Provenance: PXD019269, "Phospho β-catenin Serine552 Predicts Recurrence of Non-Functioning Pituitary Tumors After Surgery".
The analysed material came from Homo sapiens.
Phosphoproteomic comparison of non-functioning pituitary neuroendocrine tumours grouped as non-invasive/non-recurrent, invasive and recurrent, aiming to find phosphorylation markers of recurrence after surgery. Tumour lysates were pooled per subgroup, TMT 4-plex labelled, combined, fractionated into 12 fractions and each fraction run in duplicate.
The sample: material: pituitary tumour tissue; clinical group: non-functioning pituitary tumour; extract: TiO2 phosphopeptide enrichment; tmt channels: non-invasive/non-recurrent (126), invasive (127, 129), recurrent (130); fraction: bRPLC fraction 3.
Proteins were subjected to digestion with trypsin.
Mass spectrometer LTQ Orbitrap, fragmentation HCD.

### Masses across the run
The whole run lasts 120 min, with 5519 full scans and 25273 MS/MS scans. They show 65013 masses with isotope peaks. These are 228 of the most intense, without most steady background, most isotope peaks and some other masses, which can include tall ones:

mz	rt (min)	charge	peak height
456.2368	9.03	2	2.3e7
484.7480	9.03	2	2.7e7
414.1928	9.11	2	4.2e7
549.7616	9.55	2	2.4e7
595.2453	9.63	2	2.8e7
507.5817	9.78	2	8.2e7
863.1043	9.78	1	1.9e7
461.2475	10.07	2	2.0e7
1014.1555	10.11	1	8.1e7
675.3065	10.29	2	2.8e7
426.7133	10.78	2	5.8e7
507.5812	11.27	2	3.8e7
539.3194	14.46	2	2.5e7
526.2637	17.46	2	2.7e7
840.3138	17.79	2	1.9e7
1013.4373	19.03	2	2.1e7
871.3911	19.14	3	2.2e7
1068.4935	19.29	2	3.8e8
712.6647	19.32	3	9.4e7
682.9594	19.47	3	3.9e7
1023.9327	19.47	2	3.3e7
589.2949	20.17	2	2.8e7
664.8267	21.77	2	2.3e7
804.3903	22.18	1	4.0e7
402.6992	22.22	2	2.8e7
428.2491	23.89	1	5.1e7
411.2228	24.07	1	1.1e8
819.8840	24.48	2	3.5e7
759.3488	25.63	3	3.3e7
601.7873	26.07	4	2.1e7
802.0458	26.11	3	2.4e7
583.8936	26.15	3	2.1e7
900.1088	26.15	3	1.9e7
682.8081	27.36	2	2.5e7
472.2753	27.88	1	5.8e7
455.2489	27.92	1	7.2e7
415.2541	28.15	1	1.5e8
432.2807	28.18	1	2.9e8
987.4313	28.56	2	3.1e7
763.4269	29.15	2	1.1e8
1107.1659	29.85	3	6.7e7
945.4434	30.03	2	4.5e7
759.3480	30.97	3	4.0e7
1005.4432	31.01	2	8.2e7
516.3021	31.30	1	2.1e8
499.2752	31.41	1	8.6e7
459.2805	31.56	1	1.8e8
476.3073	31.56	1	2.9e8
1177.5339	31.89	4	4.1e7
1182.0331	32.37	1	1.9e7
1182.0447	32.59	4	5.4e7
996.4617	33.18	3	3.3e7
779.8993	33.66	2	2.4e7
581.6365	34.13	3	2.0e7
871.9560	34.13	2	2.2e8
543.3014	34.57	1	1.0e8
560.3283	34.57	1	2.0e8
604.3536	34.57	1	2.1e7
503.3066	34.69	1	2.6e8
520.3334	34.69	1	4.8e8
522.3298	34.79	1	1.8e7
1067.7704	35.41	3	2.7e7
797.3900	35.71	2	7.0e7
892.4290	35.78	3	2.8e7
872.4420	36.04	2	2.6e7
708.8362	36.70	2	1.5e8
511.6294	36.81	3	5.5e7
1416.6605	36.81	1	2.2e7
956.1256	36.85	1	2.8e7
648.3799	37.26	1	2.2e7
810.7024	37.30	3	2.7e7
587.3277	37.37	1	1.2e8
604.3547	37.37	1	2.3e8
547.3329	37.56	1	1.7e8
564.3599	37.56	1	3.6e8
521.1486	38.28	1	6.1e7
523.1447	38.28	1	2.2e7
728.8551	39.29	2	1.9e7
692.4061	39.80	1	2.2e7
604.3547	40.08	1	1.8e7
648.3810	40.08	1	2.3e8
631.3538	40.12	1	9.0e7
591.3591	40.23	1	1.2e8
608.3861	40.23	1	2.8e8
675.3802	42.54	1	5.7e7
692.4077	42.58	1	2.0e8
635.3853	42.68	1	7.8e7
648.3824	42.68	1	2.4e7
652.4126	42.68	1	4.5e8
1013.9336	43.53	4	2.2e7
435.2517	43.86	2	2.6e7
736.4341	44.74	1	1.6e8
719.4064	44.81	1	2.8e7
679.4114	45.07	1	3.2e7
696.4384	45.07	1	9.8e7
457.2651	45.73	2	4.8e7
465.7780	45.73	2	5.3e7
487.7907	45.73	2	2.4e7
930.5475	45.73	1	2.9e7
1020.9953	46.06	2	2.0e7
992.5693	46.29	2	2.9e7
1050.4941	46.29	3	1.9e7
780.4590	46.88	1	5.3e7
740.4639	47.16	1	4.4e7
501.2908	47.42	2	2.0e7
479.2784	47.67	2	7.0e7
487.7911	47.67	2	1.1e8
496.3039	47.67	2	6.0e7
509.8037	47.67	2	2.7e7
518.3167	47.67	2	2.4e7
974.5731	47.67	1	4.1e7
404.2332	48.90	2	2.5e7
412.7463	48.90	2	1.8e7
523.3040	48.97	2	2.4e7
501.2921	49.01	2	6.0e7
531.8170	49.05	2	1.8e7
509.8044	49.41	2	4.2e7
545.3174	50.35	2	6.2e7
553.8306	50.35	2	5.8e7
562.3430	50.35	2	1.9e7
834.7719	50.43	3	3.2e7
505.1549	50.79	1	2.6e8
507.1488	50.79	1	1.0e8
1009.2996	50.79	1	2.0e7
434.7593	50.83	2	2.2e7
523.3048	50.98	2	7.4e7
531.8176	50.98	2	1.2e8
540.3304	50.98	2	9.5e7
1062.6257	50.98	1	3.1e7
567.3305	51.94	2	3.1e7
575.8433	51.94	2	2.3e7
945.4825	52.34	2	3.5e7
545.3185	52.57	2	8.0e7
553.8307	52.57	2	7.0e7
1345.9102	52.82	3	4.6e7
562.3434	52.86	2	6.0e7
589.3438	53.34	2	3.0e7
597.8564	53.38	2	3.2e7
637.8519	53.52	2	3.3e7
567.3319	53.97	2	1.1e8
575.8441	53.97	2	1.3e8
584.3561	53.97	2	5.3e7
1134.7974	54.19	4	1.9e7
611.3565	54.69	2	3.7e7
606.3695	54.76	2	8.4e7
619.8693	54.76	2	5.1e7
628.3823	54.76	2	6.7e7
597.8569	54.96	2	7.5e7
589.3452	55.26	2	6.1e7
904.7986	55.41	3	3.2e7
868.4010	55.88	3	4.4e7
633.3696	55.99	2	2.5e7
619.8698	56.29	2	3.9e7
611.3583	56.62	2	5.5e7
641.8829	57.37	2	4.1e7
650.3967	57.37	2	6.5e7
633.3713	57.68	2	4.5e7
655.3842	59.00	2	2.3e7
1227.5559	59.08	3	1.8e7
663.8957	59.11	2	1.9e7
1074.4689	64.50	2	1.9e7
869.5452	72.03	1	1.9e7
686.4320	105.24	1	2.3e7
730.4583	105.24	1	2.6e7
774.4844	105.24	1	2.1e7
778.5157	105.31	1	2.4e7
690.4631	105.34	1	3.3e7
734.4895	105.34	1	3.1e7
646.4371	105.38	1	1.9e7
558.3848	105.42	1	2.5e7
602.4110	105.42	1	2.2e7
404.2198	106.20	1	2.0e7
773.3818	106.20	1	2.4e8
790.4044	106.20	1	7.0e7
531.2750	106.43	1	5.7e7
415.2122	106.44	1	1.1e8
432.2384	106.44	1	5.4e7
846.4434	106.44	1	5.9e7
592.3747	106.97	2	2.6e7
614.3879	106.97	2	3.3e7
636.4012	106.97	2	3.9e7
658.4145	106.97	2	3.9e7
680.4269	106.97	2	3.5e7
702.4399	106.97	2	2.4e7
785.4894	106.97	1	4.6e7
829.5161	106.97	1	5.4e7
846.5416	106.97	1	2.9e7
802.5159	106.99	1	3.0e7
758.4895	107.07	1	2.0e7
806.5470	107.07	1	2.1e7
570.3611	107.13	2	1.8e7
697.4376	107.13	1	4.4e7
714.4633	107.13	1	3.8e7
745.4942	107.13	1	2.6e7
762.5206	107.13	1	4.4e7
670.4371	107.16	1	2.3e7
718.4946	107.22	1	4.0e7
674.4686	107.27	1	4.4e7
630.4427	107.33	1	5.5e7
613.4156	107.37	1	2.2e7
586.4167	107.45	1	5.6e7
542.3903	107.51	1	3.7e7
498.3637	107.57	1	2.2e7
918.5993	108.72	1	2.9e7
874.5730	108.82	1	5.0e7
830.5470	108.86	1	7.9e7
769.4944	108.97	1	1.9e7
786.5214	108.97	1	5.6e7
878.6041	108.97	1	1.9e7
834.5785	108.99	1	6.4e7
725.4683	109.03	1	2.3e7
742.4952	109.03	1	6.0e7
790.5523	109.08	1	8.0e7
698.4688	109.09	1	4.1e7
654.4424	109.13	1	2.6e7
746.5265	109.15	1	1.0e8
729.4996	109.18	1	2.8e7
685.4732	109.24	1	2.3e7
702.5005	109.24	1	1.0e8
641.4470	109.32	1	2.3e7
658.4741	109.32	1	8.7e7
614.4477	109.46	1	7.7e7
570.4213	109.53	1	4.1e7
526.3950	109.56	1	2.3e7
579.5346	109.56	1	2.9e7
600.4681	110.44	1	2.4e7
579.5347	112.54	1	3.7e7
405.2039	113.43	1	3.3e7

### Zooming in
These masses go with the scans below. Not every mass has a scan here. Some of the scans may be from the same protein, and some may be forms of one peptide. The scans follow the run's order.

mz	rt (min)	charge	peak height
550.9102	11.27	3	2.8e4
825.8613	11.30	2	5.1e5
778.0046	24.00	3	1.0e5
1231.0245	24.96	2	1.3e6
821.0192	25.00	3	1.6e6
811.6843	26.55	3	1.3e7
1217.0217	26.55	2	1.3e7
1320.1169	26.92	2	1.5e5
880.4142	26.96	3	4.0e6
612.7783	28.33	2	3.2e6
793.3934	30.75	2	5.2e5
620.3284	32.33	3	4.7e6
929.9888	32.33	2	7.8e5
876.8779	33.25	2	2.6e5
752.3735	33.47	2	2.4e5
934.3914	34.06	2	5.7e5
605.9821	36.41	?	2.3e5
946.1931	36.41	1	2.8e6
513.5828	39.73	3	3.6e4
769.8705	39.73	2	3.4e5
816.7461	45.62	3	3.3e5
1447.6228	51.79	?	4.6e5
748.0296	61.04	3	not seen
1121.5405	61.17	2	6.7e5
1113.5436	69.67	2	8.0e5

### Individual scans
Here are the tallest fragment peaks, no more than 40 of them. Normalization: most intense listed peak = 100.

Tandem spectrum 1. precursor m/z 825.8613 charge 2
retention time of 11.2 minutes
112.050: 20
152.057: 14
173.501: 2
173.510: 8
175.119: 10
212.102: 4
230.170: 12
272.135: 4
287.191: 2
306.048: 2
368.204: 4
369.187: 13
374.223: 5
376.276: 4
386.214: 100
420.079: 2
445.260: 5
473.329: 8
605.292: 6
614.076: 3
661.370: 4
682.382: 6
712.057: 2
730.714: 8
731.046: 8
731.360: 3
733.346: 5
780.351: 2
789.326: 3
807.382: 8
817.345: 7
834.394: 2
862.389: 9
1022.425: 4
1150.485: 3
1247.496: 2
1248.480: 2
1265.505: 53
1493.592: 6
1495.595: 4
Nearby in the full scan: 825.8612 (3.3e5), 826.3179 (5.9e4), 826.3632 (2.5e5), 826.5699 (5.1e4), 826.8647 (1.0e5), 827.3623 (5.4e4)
Fragment ions:
175.119: y1 +R
386.214: y3 +PN
789.326: y6 +C(+57.02)QD
287.191: b1 +(+229.16)-G
374.223: b2 +S
445.260: b3 +A
605.292: b4 +C(+57.02)
733.346: b5 +Q
862.389: b6 +E
1022.425: b7 +C(+57.02)
1150.485: b8 +Q
1265.505: b9 +D
272.135: y2-NH3
368.204: y3-H2O
369.187: y3-NH3
1247.496: b9-H2O
1248.480: b9-NH3
834.394: a6
817.345: parent-NH3^2
212.102: int. PN
230.170: tag ion
Possible peptides:
#1 (+229.16)-GSAC(+57.02)QEC(+57.02)QDPNR [near certain, 99%]

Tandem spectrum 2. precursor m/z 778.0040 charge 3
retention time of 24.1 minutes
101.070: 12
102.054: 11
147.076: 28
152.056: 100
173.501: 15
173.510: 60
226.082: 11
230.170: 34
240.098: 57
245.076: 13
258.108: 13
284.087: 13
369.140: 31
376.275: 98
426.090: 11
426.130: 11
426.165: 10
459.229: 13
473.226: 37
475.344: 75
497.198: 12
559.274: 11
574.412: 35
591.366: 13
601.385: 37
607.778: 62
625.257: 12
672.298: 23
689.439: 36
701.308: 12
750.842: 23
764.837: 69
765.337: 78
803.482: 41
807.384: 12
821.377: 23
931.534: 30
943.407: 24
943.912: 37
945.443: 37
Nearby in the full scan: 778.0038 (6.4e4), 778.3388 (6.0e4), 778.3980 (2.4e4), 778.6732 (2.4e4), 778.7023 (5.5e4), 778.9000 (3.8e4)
Fragment ions:
147.076: y1 +Q
945.443: b6
473.226: b6^2
607.778: b9^2 +PGD
672.298: b10^2 +E
764.837: b12^2 +GQ
821.377: b13^2 +L
943.407: b15^2 +ED
101.070: Imm-Q
102.054: Imm-E
230.170: tag ion
765.337: b12^2 isotope
943.912: b15^2 isotope
Possible peptides:
#1 (+229.16)-REDEGEPGDEGQLEDEGNQ [very likely, 90%]

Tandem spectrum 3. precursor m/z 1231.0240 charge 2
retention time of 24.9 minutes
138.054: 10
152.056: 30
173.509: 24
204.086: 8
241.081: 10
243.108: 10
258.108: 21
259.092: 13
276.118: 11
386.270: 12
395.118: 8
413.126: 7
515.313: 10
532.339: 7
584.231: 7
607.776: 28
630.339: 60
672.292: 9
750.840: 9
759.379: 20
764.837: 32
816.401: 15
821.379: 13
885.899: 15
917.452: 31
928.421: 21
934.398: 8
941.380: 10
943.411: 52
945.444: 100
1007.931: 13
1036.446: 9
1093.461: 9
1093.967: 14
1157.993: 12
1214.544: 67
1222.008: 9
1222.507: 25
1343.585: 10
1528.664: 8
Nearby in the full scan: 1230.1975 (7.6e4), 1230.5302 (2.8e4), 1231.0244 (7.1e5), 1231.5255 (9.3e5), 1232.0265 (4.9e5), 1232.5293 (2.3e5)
Compared with scan 2, this peptide measures about 129.04 Da heavier. The peaks in common include that scan's b6, b10^2, b12^2, b13^2 and b15^2. Shifted by that mass: scan 2's y1 to 276.118 (y2 here).
Fragment ions:
276.118: y2 +QE
386.270: b1 +(+229.16)-R
515.313: b2 +E
630.339: b3 +D
759.379: b4 +E
816.401: b5 +G
945.444: b6 +E
1214.544: b9 +PGD
1343.585: b10 +E
672.292: b10^2
1528.664: b12 +GQ
764.837: b12^2
821.379: b13^2 +L
885.899: b14^2 +E
943.411: b15^2 +D
1007.931: b16^2 +E
1036.446: b17^2 +G
1093.461: b18^2 +N
258.108: y2-H2O
259.092: y2-NH3
928.421: b6-NH3
934.398: b15-H2O^2
917.452: a6
1222.008: parent-H2O^2
1222.507: parent-NH3^2
243.108: int. NQ
584.231: int. PGDEGQ
1093.967: b18^2 isotope
Possible peptides:
#1 (+229.16)-REDEGEPGDEGQLEDEGNQE [near certain, 99%]

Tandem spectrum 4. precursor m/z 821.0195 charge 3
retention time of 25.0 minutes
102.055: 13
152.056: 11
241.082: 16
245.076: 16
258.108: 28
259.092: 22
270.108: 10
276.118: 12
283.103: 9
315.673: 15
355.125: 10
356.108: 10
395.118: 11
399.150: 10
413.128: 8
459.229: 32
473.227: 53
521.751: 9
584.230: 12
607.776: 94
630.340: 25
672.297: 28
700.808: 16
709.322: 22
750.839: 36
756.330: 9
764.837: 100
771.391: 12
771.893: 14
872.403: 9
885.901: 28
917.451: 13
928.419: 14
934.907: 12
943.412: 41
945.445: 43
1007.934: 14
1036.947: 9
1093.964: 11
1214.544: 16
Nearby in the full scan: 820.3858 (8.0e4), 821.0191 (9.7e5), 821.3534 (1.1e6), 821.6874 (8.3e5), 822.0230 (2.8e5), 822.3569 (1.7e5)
Same neutral mass as scan 3, in a different charge state and at about the same time. Recurring here: scan 3's b6, b9, b10^2, b12^2, b14^2, b15^2, b16^2 and y2.
Fragment ions:
276.118: y2 +QE
630.340: b3 +(+229.16)-RED
315.673: b3^2
945.445: b6 +EGE
473.227: b6^2
521.751: b7^2 +P
1214.544: b9 +GD
607.776: b9^2
672.297: b10^2 +E
700.808: b11^2 +G
764.837: b12^2 +Q
885.901: b14^2 +LE
943.412: b15^2 +D
1007.934: b16^2 +E
258.108: y2-H2O
259.092: y2-NH3
928.419: b6-NH3
756.330: b12-NH3^2
934.907: b15-NH3^2
917.451: a6
245.076: int. ED
270.108: int. PGD
399.150: int. EPGD
584.230: int. PGDEGQ
102.055: Imm-E
Possible peptides:
#1 (+229.16)-REDEGEPGDEGQLEDEGNQE [near certain, 99%]

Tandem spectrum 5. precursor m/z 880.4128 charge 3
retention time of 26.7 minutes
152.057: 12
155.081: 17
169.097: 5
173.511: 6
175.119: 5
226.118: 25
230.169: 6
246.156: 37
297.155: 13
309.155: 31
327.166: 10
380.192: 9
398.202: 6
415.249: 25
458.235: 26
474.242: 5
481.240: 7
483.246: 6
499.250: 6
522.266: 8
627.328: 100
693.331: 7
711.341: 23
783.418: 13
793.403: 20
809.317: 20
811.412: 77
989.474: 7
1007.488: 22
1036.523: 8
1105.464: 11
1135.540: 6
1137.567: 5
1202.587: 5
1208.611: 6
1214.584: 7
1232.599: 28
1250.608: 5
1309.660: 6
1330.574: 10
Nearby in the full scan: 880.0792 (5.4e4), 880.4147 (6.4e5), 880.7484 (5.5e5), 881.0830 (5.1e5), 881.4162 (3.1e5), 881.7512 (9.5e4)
Fragment ions:
175.119: y1 +R
246.156: y2 +A
458.235: y4 +PD
809.317: y7 +PSS(+79.97)
1105.464: y10 +PAQ
1330.574: y13 +PGA
415.249: b3 +(+229.16)-GGA
627.328: b5 +PD
811.412: b7 +PS
1036.523: b10 +PGA
1137.567: b11 +T
1208.611: b12 +A
1309.660: b13 +T
711.341: y7-H3PO4
1007.488: y10-H3PO4
1135.540: y12-H3PO4
1232.599: y13-H3PO4
793.403: b7-H2O
783.418: a7
155.081: int. PG
169.097: int. AP
226.118: int. QP
297.155: int. PAQ
327.166: int. PGAT
398.202: int. PGATA
481.240: int. PAQPS
499.250: int. PGATAT
522.266: int. PGAPAQ
230.169: tag ion
Possible peptides:
#1 (+229.16)-GGAPDPSPGATATPGAPAQPSS(+79.97)PDAR [very likely, 90%]
#2 (+229.16)-GGAPDPSPGATATPGAPAQPS(+79.97)SPDAR [long shot, 10%]
These differ only in where the modification sits.

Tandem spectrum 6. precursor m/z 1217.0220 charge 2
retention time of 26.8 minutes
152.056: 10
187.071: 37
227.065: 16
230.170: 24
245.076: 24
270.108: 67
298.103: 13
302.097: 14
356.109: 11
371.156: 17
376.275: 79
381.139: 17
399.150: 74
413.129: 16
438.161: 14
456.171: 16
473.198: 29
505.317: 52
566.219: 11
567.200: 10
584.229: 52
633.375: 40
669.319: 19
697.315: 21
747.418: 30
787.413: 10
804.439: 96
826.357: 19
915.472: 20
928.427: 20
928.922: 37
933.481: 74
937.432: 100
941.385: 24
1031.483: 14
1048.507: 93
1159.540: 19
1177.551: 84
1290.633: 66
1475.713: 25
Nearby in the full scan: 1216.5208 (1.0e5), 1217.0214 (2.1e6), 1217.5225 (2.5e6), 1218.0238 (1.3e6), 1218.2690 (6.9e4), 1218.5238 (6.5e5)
Fragment ions:
376.275: y1 +K(+229.16)
505.317: y2 +E
633.375: y3 +Q
747.418: y4 +N
804.439: y5 +G
933.481: y6 +E
1048.507: y7 +D
1177.551: y8 +E
1290.633: y9 +L
1475.713: y11 +GQ
937.432: y15^2
245.076: b2 +ED
787.413: y5-NH3
915.472: y6-H2O
1031.483: y7-NH3
1159.540: y8-H2O
928.427: y15-H2O^2
928.922: y15-NH3^2
227.065: b2-H2O
356.109: b3-H2O
413.129: b4-H2O
187.071: int. EG
270.108: int. PGD
302.097: int. DEG
399.150: int. EPGD
456.171: int. PGDEG
584.229: int. PGDEGQ
230.170: tag ion
Possible peptides:
#1 EDEGEPGDEGQLEDEGNQEK(+229.16) [near certain, 99%]

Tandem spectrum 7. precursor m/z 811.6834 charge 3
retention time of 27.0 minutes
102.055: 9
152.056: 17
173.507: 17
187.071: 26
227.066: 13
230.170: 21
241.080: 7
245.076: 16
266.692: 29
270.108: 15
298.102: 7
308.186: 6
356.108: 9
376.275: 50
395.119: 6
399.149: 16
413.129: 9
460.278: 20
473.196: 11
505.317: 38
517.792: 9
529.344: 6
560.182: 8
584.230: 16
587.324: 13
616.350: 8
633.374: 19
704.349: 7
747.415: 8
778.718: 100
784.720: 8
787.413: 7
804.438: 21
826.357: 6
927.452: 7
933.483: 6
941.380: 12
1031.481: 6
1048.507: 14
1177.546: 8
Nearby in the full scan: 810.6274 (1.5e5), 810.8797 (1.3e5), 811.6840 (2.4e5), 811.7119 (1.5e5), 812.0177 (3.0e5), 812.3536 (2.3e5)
Same neutral mass as scan 6, at another charge and at about the same time. Shared peaks include that scan's y1, y2, y3, y4, y5, y6, y7 and y8.
Fragment ions:
376.275: y1 +K(+229.16)
505.317: y2 +E
633.374: y3 +Q
747.415: y4 +N
804.438: y5 +G
933.483: y6 +E
1048.507: y7 +D
1177.546: y8 +E
245.076: b2 +ED
560.182: b5 +EGE
616.350: y3-NH3
308.186: y3-H2O^2
787.413: y5-NH3
1031.481: y7-NH3
227.066: b2-H2O
356.108: b3-H2O
413.129: b4-H2O
102.055: a1
187.071: int. EG
270.108: int. PGD
399.149: int. EPGD
584.230: int. PGDEGQ
230.170: tag ion
Possible peptides:
#1 EDEGEPGDEGQLEDEGNQEK(+229.16) [near certain, 99%]

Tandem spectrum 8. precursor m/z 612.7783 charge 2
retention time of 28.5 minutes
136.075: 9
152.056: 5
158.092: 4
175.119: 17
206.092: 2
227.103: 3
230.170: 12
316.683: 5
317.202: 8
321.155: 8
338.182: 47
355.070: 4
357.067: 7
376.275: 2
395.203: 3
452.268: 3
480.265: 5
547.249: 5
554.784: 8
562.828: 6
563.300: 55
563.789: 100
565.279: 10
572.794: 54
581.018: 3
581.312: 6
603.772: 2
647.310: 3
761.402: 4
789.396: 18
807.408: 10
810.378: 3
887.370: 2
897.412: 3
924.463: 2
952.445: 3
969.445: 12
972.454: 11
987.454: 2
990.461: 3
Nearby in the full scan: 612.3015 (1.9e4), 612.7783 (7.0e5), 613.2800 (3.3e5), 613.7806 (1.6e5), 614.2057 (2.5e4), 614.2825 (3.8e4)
Fragment ions:
175.119: y1 +R
338.182: y2 +Y
317.202: b1 +(+229.16)-S
480.265: b2 +Y
887.370: b5 +T(+79.97)PE
158.092: y1-NH3
321.155: y2-NH3
547.249: y4-NH3
647.310: y5-H3PO4
810.378: y6-H3PO4
563.300: b3-H3PO4
789.396: b5-H3PO4
452.268: a2
563.789: parent-H3PO4^2
603.772: parent-H2O^2
227.103: int. PE
136.075: Imm-Y
230.170: tag ion
Possible peptides:
#1 (+229.16)-SYT(+79.97)PEYR [near certain, 99%]

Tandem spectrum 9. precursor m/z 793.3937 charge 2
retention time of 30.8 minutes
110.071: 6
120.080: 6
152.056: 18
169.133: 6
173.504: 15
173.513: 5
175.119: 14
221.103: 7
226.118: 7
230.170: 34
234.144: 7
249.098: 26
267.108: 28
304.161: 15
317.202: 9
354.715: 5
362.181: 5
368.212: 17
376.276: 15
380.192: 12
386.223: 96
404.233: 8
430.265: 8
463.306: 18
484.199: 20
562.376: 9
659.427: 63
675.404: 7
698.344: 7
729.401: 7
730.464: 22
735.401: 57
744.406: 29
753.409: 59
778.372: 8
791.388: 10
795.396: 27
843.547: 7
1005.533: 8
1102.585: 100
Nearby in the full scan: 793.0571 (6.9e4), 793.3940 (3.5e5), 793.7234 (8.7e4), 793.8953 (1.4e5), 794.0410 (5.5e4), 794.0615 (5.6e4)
Fragment ions:
175.119: y1 +R
304.161: y2 +E
698.344: y6
795.396: y7 +P
1005.533: y9 +PL
1102.585: y10 +P
317.202: b1 +(+229.16)-S
484.199: b2 +S(+79.97)
791.388: b5 +PPL
778.372: y7-NH3
386.223: b2-H3PO4
744.406: parent-H3PO4^2
230.170: tag ion
Possible peptides:
#1 (+229.16)-SS(+79.97)PPLPPPAEER [near certain, 99%]

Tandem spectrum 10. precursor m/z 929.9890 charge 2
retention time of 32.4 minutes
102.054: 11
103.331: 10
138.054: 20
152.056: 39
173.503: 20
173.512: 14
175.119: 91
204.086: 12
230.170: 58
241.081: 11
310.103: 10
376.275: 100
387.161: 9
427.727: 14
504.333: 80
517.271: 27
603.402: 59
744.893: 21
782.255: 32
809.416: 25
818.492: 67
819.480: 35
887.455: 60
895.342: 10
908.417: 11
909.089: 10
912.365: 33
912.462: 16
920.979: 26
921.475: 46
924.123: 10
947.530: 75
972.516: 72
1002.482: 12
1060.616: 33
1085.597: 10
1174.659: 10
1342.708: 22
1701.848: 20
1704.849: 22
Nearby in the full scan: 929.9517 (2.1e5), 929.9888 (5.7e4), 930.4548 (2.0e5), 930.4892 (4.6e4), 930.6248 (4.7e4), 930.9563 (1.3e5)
Fragment ions:
175.119: y1 +R
517.271: y4 +LND
887.455: y7 +LQE
1002.482: y8 +D
744.893: y10^2 +K(+229.16)E
809.416: y11^2 +E
972.516: b6
1085.597: b7 +L
1342.708: b9 +QE
387.161: y3-NH3
920.979: parent-H2O^2
921.475: parent-NH3^2
102.054: Imm-E
230.170: tag ion
Possible peptides:
#1 LQEK(+229.16)EDLQELNDR [near certain, 99%]

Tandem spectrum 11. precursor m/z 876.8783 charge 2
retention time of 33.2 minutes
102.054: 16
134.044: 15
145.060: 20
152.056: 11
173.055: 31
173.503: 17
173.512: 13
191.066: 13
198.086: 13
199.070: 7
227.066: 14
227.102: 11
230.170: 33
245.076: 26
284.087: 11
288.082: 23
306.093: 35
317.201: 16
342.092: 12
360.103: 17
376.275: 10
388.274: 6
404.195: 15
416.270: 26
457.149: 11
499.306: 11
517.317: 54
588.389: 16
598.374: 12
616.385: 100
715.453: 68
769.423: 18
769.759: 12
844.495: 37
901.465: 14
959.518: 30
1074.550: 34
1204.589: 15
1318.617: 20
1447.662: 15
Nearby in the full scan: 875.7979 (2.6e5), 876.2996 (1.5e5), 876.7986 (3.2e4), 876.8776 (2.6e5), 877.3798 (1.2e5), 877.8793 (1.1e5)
Fragment ions:
134.044: y1 +D
191.066: y2 +G
306.093: y3 +D
317.201: b1 +(+229.16)-S
416.270: b2 +V
517.317: b3 +T
616.385: b4 +V
715.453: b5 +V
844.495: b6 +E
959.518: b7 +D
1074.550: b8 +D
1318.617: b10 +ED
1447.662: b11 +E
173.055: y2-H2O
288.082: y3-H2O
499.306: b3-H2O
598.374: b4-H2O
388.274: a2
588.389: a4
227.066: int. ED-H2O
245.076: int. ED
342.092: int. EDD-H2O
360.103: int. EDD
102.054: Imm-E
230.170: tag ion
Possible peptides:
#1 (+229.16)-SVTVVEDDEDEDGD [near certain, 99%]

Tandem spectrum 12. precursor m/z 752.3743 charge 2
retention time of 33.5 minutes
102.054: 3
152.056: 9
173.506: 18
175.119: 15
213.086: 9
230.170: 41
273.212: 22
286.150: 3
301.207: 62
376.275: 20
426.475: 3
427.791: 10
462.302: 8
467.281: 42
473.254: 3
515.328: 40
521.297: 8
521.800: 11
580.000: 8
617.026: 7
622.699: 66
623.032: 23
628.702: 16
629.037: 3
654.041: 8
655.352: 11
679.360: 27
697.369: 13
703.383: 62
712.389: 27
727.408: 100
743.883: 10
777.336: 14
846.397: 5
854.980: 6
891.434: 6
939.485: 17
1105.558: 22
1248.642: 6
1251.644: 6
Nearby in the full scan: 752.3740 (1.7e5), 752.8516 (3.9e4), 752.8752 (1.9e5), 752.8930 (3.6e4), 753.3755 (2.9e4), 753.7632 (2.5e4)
Fragment ions:
175.119: y1 +R
515.328: y4 +LVQ
727.408: y6 +PD
939.485: y8 +PD
301.207: b1 +(+229.16)-A
777.336: b5
286.150: y2-NH3
1105.558: y10-H3PO4
467.281: b3-H3PO4
679.360: b5-H3PO4
891.434: b7-H3PO4
273.212: a1
703.383: parent-H3PO4^2
213.086: int. PD
230.170: tag ion
Possible peptides:
#1 (+229.16)-APS(+79.97)PDPDLVQR [near certain, 99%]

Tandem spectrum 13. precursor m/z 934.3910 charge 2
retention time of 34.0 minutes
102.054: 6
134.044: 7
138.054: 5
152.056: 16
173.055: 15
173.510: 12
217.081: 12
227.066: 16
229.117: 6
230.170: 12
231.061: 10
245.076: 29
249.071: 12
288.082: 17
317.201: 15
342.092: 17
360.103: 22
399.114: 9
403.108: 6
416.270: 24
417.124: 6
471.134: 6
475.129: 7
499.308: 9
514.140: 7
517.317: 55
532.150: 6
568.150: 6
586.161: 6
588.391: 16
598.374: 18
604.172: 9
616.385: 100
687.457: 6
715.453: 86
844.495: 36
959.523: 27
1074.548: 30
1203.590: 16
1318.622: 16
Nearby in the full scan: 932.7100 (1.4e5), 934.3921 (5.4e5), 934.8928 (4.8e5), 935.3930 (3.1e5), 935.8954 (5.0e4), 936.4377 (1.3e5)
Relative to scan 11, the neutral mass is about 115.03 Da heavier. Shared peaks include that scan's b3, b4, b5, b6, b7, b8, b10 and y1.
Fragment ions:
134.044: y1 +D
249.071: y2 +D
317.201: b1 +(+229.16)-S
416.270: b2 +V
517.317: b3 +T
616.385: b4 +V
715.453: b5 +V
844.495: b6 +E
959.523: b7 +D
1074.548: b8 +D
1203.590: b9 +E
1318.622: b10 +D
231.061: y2-H2O
288.082: y3-H2O
403.108: y4-H2O
532.150: y5-H2O
499.308: b3-H2O
598.374: b4-H2O
588.391: a4
687.457: a5
173.055: int. DG
217.081: int. ED-CO
227.066: int. ED-H2O
229.117: int. VE
245.076: int. ED
342.092: int. EDD-H2O
360.103: int. EDD
417.124: int. DEDG
475.129: int. DDED
102.054: Imm-E
230.170: tag ion
Possible peptides:
#1 (+229.16)-SVTVVEDDEDEDGDD [near certain, 99%]

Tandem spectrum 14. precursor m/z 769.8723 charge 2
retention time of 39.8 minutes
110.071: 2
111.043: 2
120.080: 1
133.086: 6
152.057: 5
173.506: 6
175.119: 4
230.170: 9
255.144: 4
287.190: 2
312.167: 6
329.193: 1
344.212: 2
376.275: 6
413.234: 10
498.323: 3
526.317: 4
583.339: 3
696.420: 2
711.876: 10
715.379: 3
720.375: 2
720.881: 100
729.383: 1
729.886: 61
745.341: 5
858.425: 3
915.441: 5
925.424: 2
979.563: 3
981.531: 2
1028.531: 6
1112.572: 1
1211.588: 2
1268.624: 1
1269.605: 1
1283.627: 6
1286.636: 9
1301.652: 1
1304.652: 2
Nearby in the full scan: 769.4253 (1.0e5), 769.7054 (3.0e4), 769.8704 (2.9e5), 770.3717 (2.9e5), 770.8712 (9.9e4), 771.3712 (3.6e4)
Fragment ions:
175.119: y1 +R
329.193: y3 +GP
745.341: y9
858.425: y10 +L
915.441: y11 +G
1028.531: y12 +L
287.190: b1 +(+229.16)-G
344.212: b2 +G
255.144: y2-NH3
312.167: y3-NH3
413.234: b3-H3PO4
526.317: b4-H3PO4
583.339: b5-H3PO4
696.420: b6-H3PO4
981.531: b11-H3PO4
1112.572: b12-H3PO4
720.881: parent-H3PO4^2
230.170: tag ion
Possible peptides:
#1 (+229.16)-GGS(+79.97)LGLGGGGGMGPR [near certain, 99%]

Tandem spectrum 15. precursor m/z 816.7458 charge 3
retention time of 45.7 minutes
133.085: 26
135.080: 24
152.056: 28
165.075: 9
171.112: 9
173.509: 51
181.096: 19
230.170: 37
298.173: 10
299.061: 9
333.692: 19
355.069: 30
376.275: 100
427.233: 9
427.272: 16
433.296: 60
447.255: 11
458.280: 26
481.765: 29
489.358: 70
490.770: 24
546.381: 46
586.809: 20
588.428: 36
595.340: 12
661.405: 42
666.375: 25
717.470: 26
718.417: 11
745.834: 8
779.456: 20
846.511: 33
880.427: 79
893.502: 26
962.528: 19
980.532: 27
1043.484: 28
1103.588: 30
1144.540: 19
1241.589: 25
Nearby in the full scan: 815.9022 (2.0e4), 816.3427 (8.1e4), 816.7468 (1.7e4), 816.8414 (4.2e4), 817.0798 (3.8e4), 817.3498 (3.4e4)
Fragment ions:
376.275: y1 +K(+229.16)
489.358: y2 +I
588.428: y3 +V
717.470: y4 +E
846.511: y5 +E
1103.588: y7 +PC(+57.02)
458.280: b2 +(+229.16)-LD
595.340: b3 +H
298.173: b3^2
666.375: b4 +A
333.692: b4^2
779.456: b5 +L
893.502: b6 +N
447.255: b6^2
980.532: b7 +S
490.770: b7^2
586.809: y8-H3PO4^2
962.528: b7-H2O
481.765: b7-H2O^2
230.170: tag ion
Possible peptides:
#1 (+229.16)-LDHALNSPTS(+79.97)PC(+57.02)EEVIK(+229.16) [very likely, 90%]

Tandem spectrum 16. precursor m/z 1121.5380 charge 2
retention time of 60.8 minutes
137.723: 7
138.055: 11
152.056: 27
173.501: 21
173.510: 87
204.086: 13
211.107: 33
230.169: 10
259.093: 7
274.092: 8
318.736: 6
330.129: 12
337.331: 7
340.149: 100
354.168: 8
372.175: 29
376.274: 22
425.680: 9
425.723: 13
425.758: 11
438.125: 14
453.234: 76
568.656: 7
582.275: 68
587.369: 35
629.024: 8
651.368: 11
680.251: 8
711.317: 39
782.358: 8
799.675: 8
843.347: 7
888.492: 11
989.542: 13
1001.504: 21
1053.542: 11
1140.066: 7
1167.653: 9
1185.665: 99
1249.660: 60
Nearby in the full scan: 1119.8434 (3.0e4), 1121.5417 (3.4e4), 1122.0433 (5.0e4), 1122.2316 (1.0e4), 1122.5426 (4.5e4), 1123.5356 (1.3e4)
Fragment ions:
376.274: y1 +K(+229.16)
651.368: y4 +GM(+15.99)A
1053.542: y8
1249.660: y10 +PV
438.125: b3 +(+42.01)-S(+79.97)VE
680.251: b5 +LE
587.369: y4-CH4SO
888.492: y7-CH4SO
989.542: y8-CH4SO
1185.665: y10-CH4SO
211.107: b2-H3PO4
340.149: b3-H3PO4
453.234: b4-H3PO4
582.275: b5-H3PO4
711.317: b6-H3PO4
782.358: b7-H3PO4
259.093: int. EE
330.129: int. EEA
372.175: int. ELE
230.169: tag ion
Possible peptides:
#1 (+42.01)-S(+79.97)VELEEALPVTTAEGM(+15.99)AK(+229.16) [near certain, 99%]

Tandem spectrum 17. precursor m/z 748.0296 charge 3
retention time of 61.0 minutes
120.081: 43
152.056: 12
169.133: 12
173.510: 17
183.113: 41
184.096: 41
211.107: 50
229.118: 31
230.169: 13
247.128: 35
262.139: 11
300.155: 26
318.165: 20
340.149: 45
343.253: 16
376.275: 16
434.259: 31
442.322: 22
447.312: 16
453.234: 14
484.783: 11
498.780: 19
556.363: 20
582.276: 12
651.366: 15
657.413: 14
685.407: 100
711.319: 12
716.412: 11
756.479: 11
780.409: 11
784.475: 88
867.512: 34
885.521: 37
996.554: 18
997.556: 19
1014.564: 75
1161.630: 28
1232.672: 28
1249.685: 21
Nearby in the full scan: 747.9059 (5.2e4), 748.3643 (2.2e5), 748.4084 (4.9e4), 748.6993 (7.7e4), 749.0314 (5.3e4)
Fragment ions:
376.275: y1 +K(+229.16)
447.312: y2 +A
651.366: y4 +GM(+15.99)
780.409: y5 +E
716.412: y5-CH4SO
211.107: b2-H3PO4
340.149: b3-H3PO4
453.234: b4-H3PO4
582.276: b5-H3PO4
711.319: b6-H3PO4
230.169: tag ion
Possible peptides:
#1 (+42.01)-S(+79.97)VELEEALPVTTAEGM(+15.99)AK(+229.16) [near certain, 98%]

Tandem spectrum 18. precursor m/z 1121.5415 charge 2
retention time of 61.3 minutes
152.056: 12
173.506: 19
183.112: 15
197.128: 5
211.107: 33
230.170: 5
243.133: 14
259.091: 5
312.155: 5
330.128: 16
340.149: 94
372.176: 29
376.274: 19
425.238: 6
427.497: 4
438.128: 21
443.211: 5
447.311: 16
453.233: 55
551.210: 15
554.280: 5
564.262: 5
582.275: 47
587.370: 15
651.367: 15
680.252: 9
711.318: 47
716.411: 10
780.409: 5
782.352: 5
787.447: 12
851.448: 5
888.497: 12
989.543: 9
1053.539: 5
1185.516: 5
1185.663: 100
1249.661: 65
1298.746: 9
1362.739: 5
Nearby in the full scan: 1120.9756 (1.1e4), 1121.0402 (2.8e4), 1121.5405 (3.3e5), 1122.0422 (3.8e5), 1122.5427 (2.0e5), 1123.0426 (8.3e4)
Same neutral mass as scan 17, in a different charge state and at about the same time. Recurring here: scan 17's y1, y2, y4 and y5.
Fragment ions:
376.274: y1 +K(+229.16)
447.311: y2 +A
651.367: y4 +GM(+15.99)
780.409: y5 +E
851.448: y6 +A
1053.539: y8 +TT
1249.661: y10 +PV
1362.739: y11 +L
438.128: b3 +(+42.01)-S(+79.97)VE
551.210: b4 +L
680.252: b5 +E
587.370: y4-CH4SO
716.411: y5-CH4SO
787.447: y6-CH4SO
888.497: y7-CH4SO
989.543: y8-CH4SO
1185.663: y10-CH4SO
1298.746: y11-CH4SO
211.107: b2-H3PO4
340.149: b3-H3PO4
453.233: b4-H3PO4
582.275: b5-H3PO4
711.318: b6-H3PO4
782.352: b7-H3PO4
197.128: int. PV
243.133: int. EL
259.091: int. EE
330.128: int. EEA
372.176: int. ELE
443.211: int. LEEA
230.170: tag ion
Possible peptides:
#1 (+42.01)-S(+79.97)VELEEALPVTTAEGM(+15.99)AK(+229.16) [near certain, 99%]

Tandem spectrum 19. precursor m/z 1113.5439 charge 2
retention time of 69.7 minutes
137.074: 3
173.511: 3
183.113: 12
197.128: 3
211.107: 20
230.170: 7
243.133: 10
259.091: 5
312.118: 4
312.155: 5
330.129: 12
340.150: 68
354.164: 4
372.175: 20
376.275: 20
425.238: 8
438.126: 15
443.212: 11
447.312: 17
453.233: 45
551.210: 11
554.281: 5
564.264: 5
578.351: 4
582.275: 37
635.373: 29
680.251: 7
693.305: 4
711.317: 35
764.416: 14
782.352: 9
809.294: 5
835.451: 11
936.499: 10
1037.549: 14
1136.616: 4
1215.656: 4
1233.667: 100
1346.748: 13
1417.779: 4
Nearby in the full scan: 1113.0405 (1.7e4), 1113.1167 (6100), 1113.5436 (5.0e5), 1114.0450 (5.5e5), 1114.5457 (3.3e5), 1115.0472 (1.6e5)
Relative to scan 16, this peptide measures about 15.99 Da lighter. Recurring here: that scan's b3, b5 and y1. Shifted by that mass: that scan's y4 to 635.373, y8 to 1037.549, y10 to 1233.667.
Fragment ions:
376.275: y1 +K(+229.16)
447.312: y2 +A
578.351: y3 +M
635.373: y4 +G
764.416: y5 +E
835.451: y6 +A
936.499: y7 +T
1037.549: y8 +T
1136.616: y9 +V
1233.667: y10 +P
1346.748: y11 +L
1417.779: y12 +A
438.126: b3 +(+42.01)-S(+79.97)VE
551.210: b4 +L
680.251: b5 +E
809.294: b6 +E
1215.656: y10-H2O
211.107: b2-H3PO4
340.150: b3-H3PO4
453.233: b4-H3PO4
582.275: b5-H3PO4
711.317: b6-H3PO4
782.352: b7-H3PO4
197.128: int. PV
243.133: int. EL
259.091: int. EE
312.118: int. EEA-H2O
330.129: int. EEA
354.164: int. ELE-H2O
372.175: int. ELE
443.212: int. LEEA
230.170: tag ion
Possible peptides:
#1 (+42.01)-S(+79.97)VELEEALPVTTAEGMAK(+229.16) [near certain, 99%]

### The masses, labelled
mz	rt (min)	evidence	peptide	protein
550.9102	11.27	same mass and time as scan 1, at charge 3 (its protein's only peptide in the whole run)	(+229.16)-GSAC(+57.02)QEC(+57.02)QDPNR	STAB1 (rests on one peptide)
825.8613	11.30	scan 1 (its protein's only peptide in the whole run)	(+229.16)-GSAC(+57.02)QEC(+57.02)QDPNR	STAB1 (rests on one peptide)
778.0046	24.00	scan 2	(+229.16)-REDEGEPGDEGQLEDEGNQ	TCEAL5
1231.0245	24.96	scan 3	(+229.16)-REDEGEPGDEGQLEDEGNQE	TCEAL5
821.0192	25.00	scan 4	(+229.16)-REDEGEPGDEGQLEDEGNQE	TCEAL5
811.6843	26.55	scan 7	EDEGEPGDEGQLEDEGNQEK(+229.16)	TCEAL5
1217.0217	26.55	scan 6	EDEGEPGDEGQLEDEGNQEK(+229.16)	TCEAL5
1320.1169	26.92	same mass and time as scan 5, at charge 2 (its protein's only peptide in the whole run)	(+229.16)-GGAPDPSPGATATPGAPAQPSS(+79.97)PDAR (site uncertain)	ZBTB7A (rests on one peptide)
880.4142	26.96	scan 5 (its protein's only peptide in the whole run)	(+229.16)-GGAPDPSPGATATPGAPAQPSS(+79.97)PDAR (site uncertain)	ZBTB7A (rests on one peptide)
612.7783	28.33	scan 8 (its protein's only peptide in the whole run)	(+229.16)-SYT(+79.97)PEYR	TRA2A (rests on one peptide)
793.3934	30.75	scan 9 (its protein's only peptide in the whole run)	(+229.16)-SS(+79.97)PPLPPPAEER	CIC (rests on one peptide)
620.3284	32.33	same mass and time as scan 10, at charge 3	LQEK(+229.16)EDLQELNDR	LMNA
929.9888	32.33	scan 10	LQEK(+229.16)EDLQELNDR	LMNA
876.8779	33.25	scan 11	(+229.16)-SVTVVEDDEDEDGD	LMNA
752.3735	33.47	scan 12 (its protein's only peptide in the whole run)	(+229.16)-APS(+79.97)PDPDLVQR	AUTS2 (rests on one peptide)
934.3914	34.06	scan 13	(+229.16)-SVTVVEDDEDEDGDD	LMNA
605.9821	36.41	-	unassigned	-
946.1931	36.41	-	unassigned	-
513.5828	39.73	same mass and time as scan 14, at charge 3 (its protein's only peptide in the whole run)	(+229.16)-GGS(+79.97)LGLGGGGGMGPR	EFNB3 (rests on one peptide)
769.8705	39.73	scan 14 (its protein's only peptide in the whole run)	(+229.16)-GGS(+79.97)LGLGGGGGMGPR	EFNB3 (rests on one peptide)
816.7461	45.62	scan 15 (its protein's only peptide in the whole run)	(+229.16)-LDHALNSPTS(+79.97)PC(+57.02)EEVIK(+229.16)	PHYHIPL (rests on one peptide)
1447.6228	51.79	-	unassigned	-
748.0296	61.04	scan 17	(+42.01)-S(+79.97)VELEEALPVTTAEGM(+15.99)AK(+229.16)	H1-10
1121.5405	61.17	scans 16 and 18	(+42.01)-S(+79.97)VELEEALPVTTAEGM(+15.99)AK(+229.16)	H1-10
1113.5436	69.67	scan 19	(+42.01)-S(+79.97)VELEEALPVTTAEGMAK(+229.16)	H1-10

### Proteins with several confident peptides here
- Scans 2, 3, 4, 6 and 7: 3 peptides of Transcription elongation factor A protein-like 5 (TCEAL5, Q5H9L2). These scans cover residues 54-74 of its 206 residues.
- Scans 10, 11 and 13: 3 peptides of Prelamin-A/C (LMNA, P02545). These scans cover residues 29-41 and 546-560 of its 664 residues.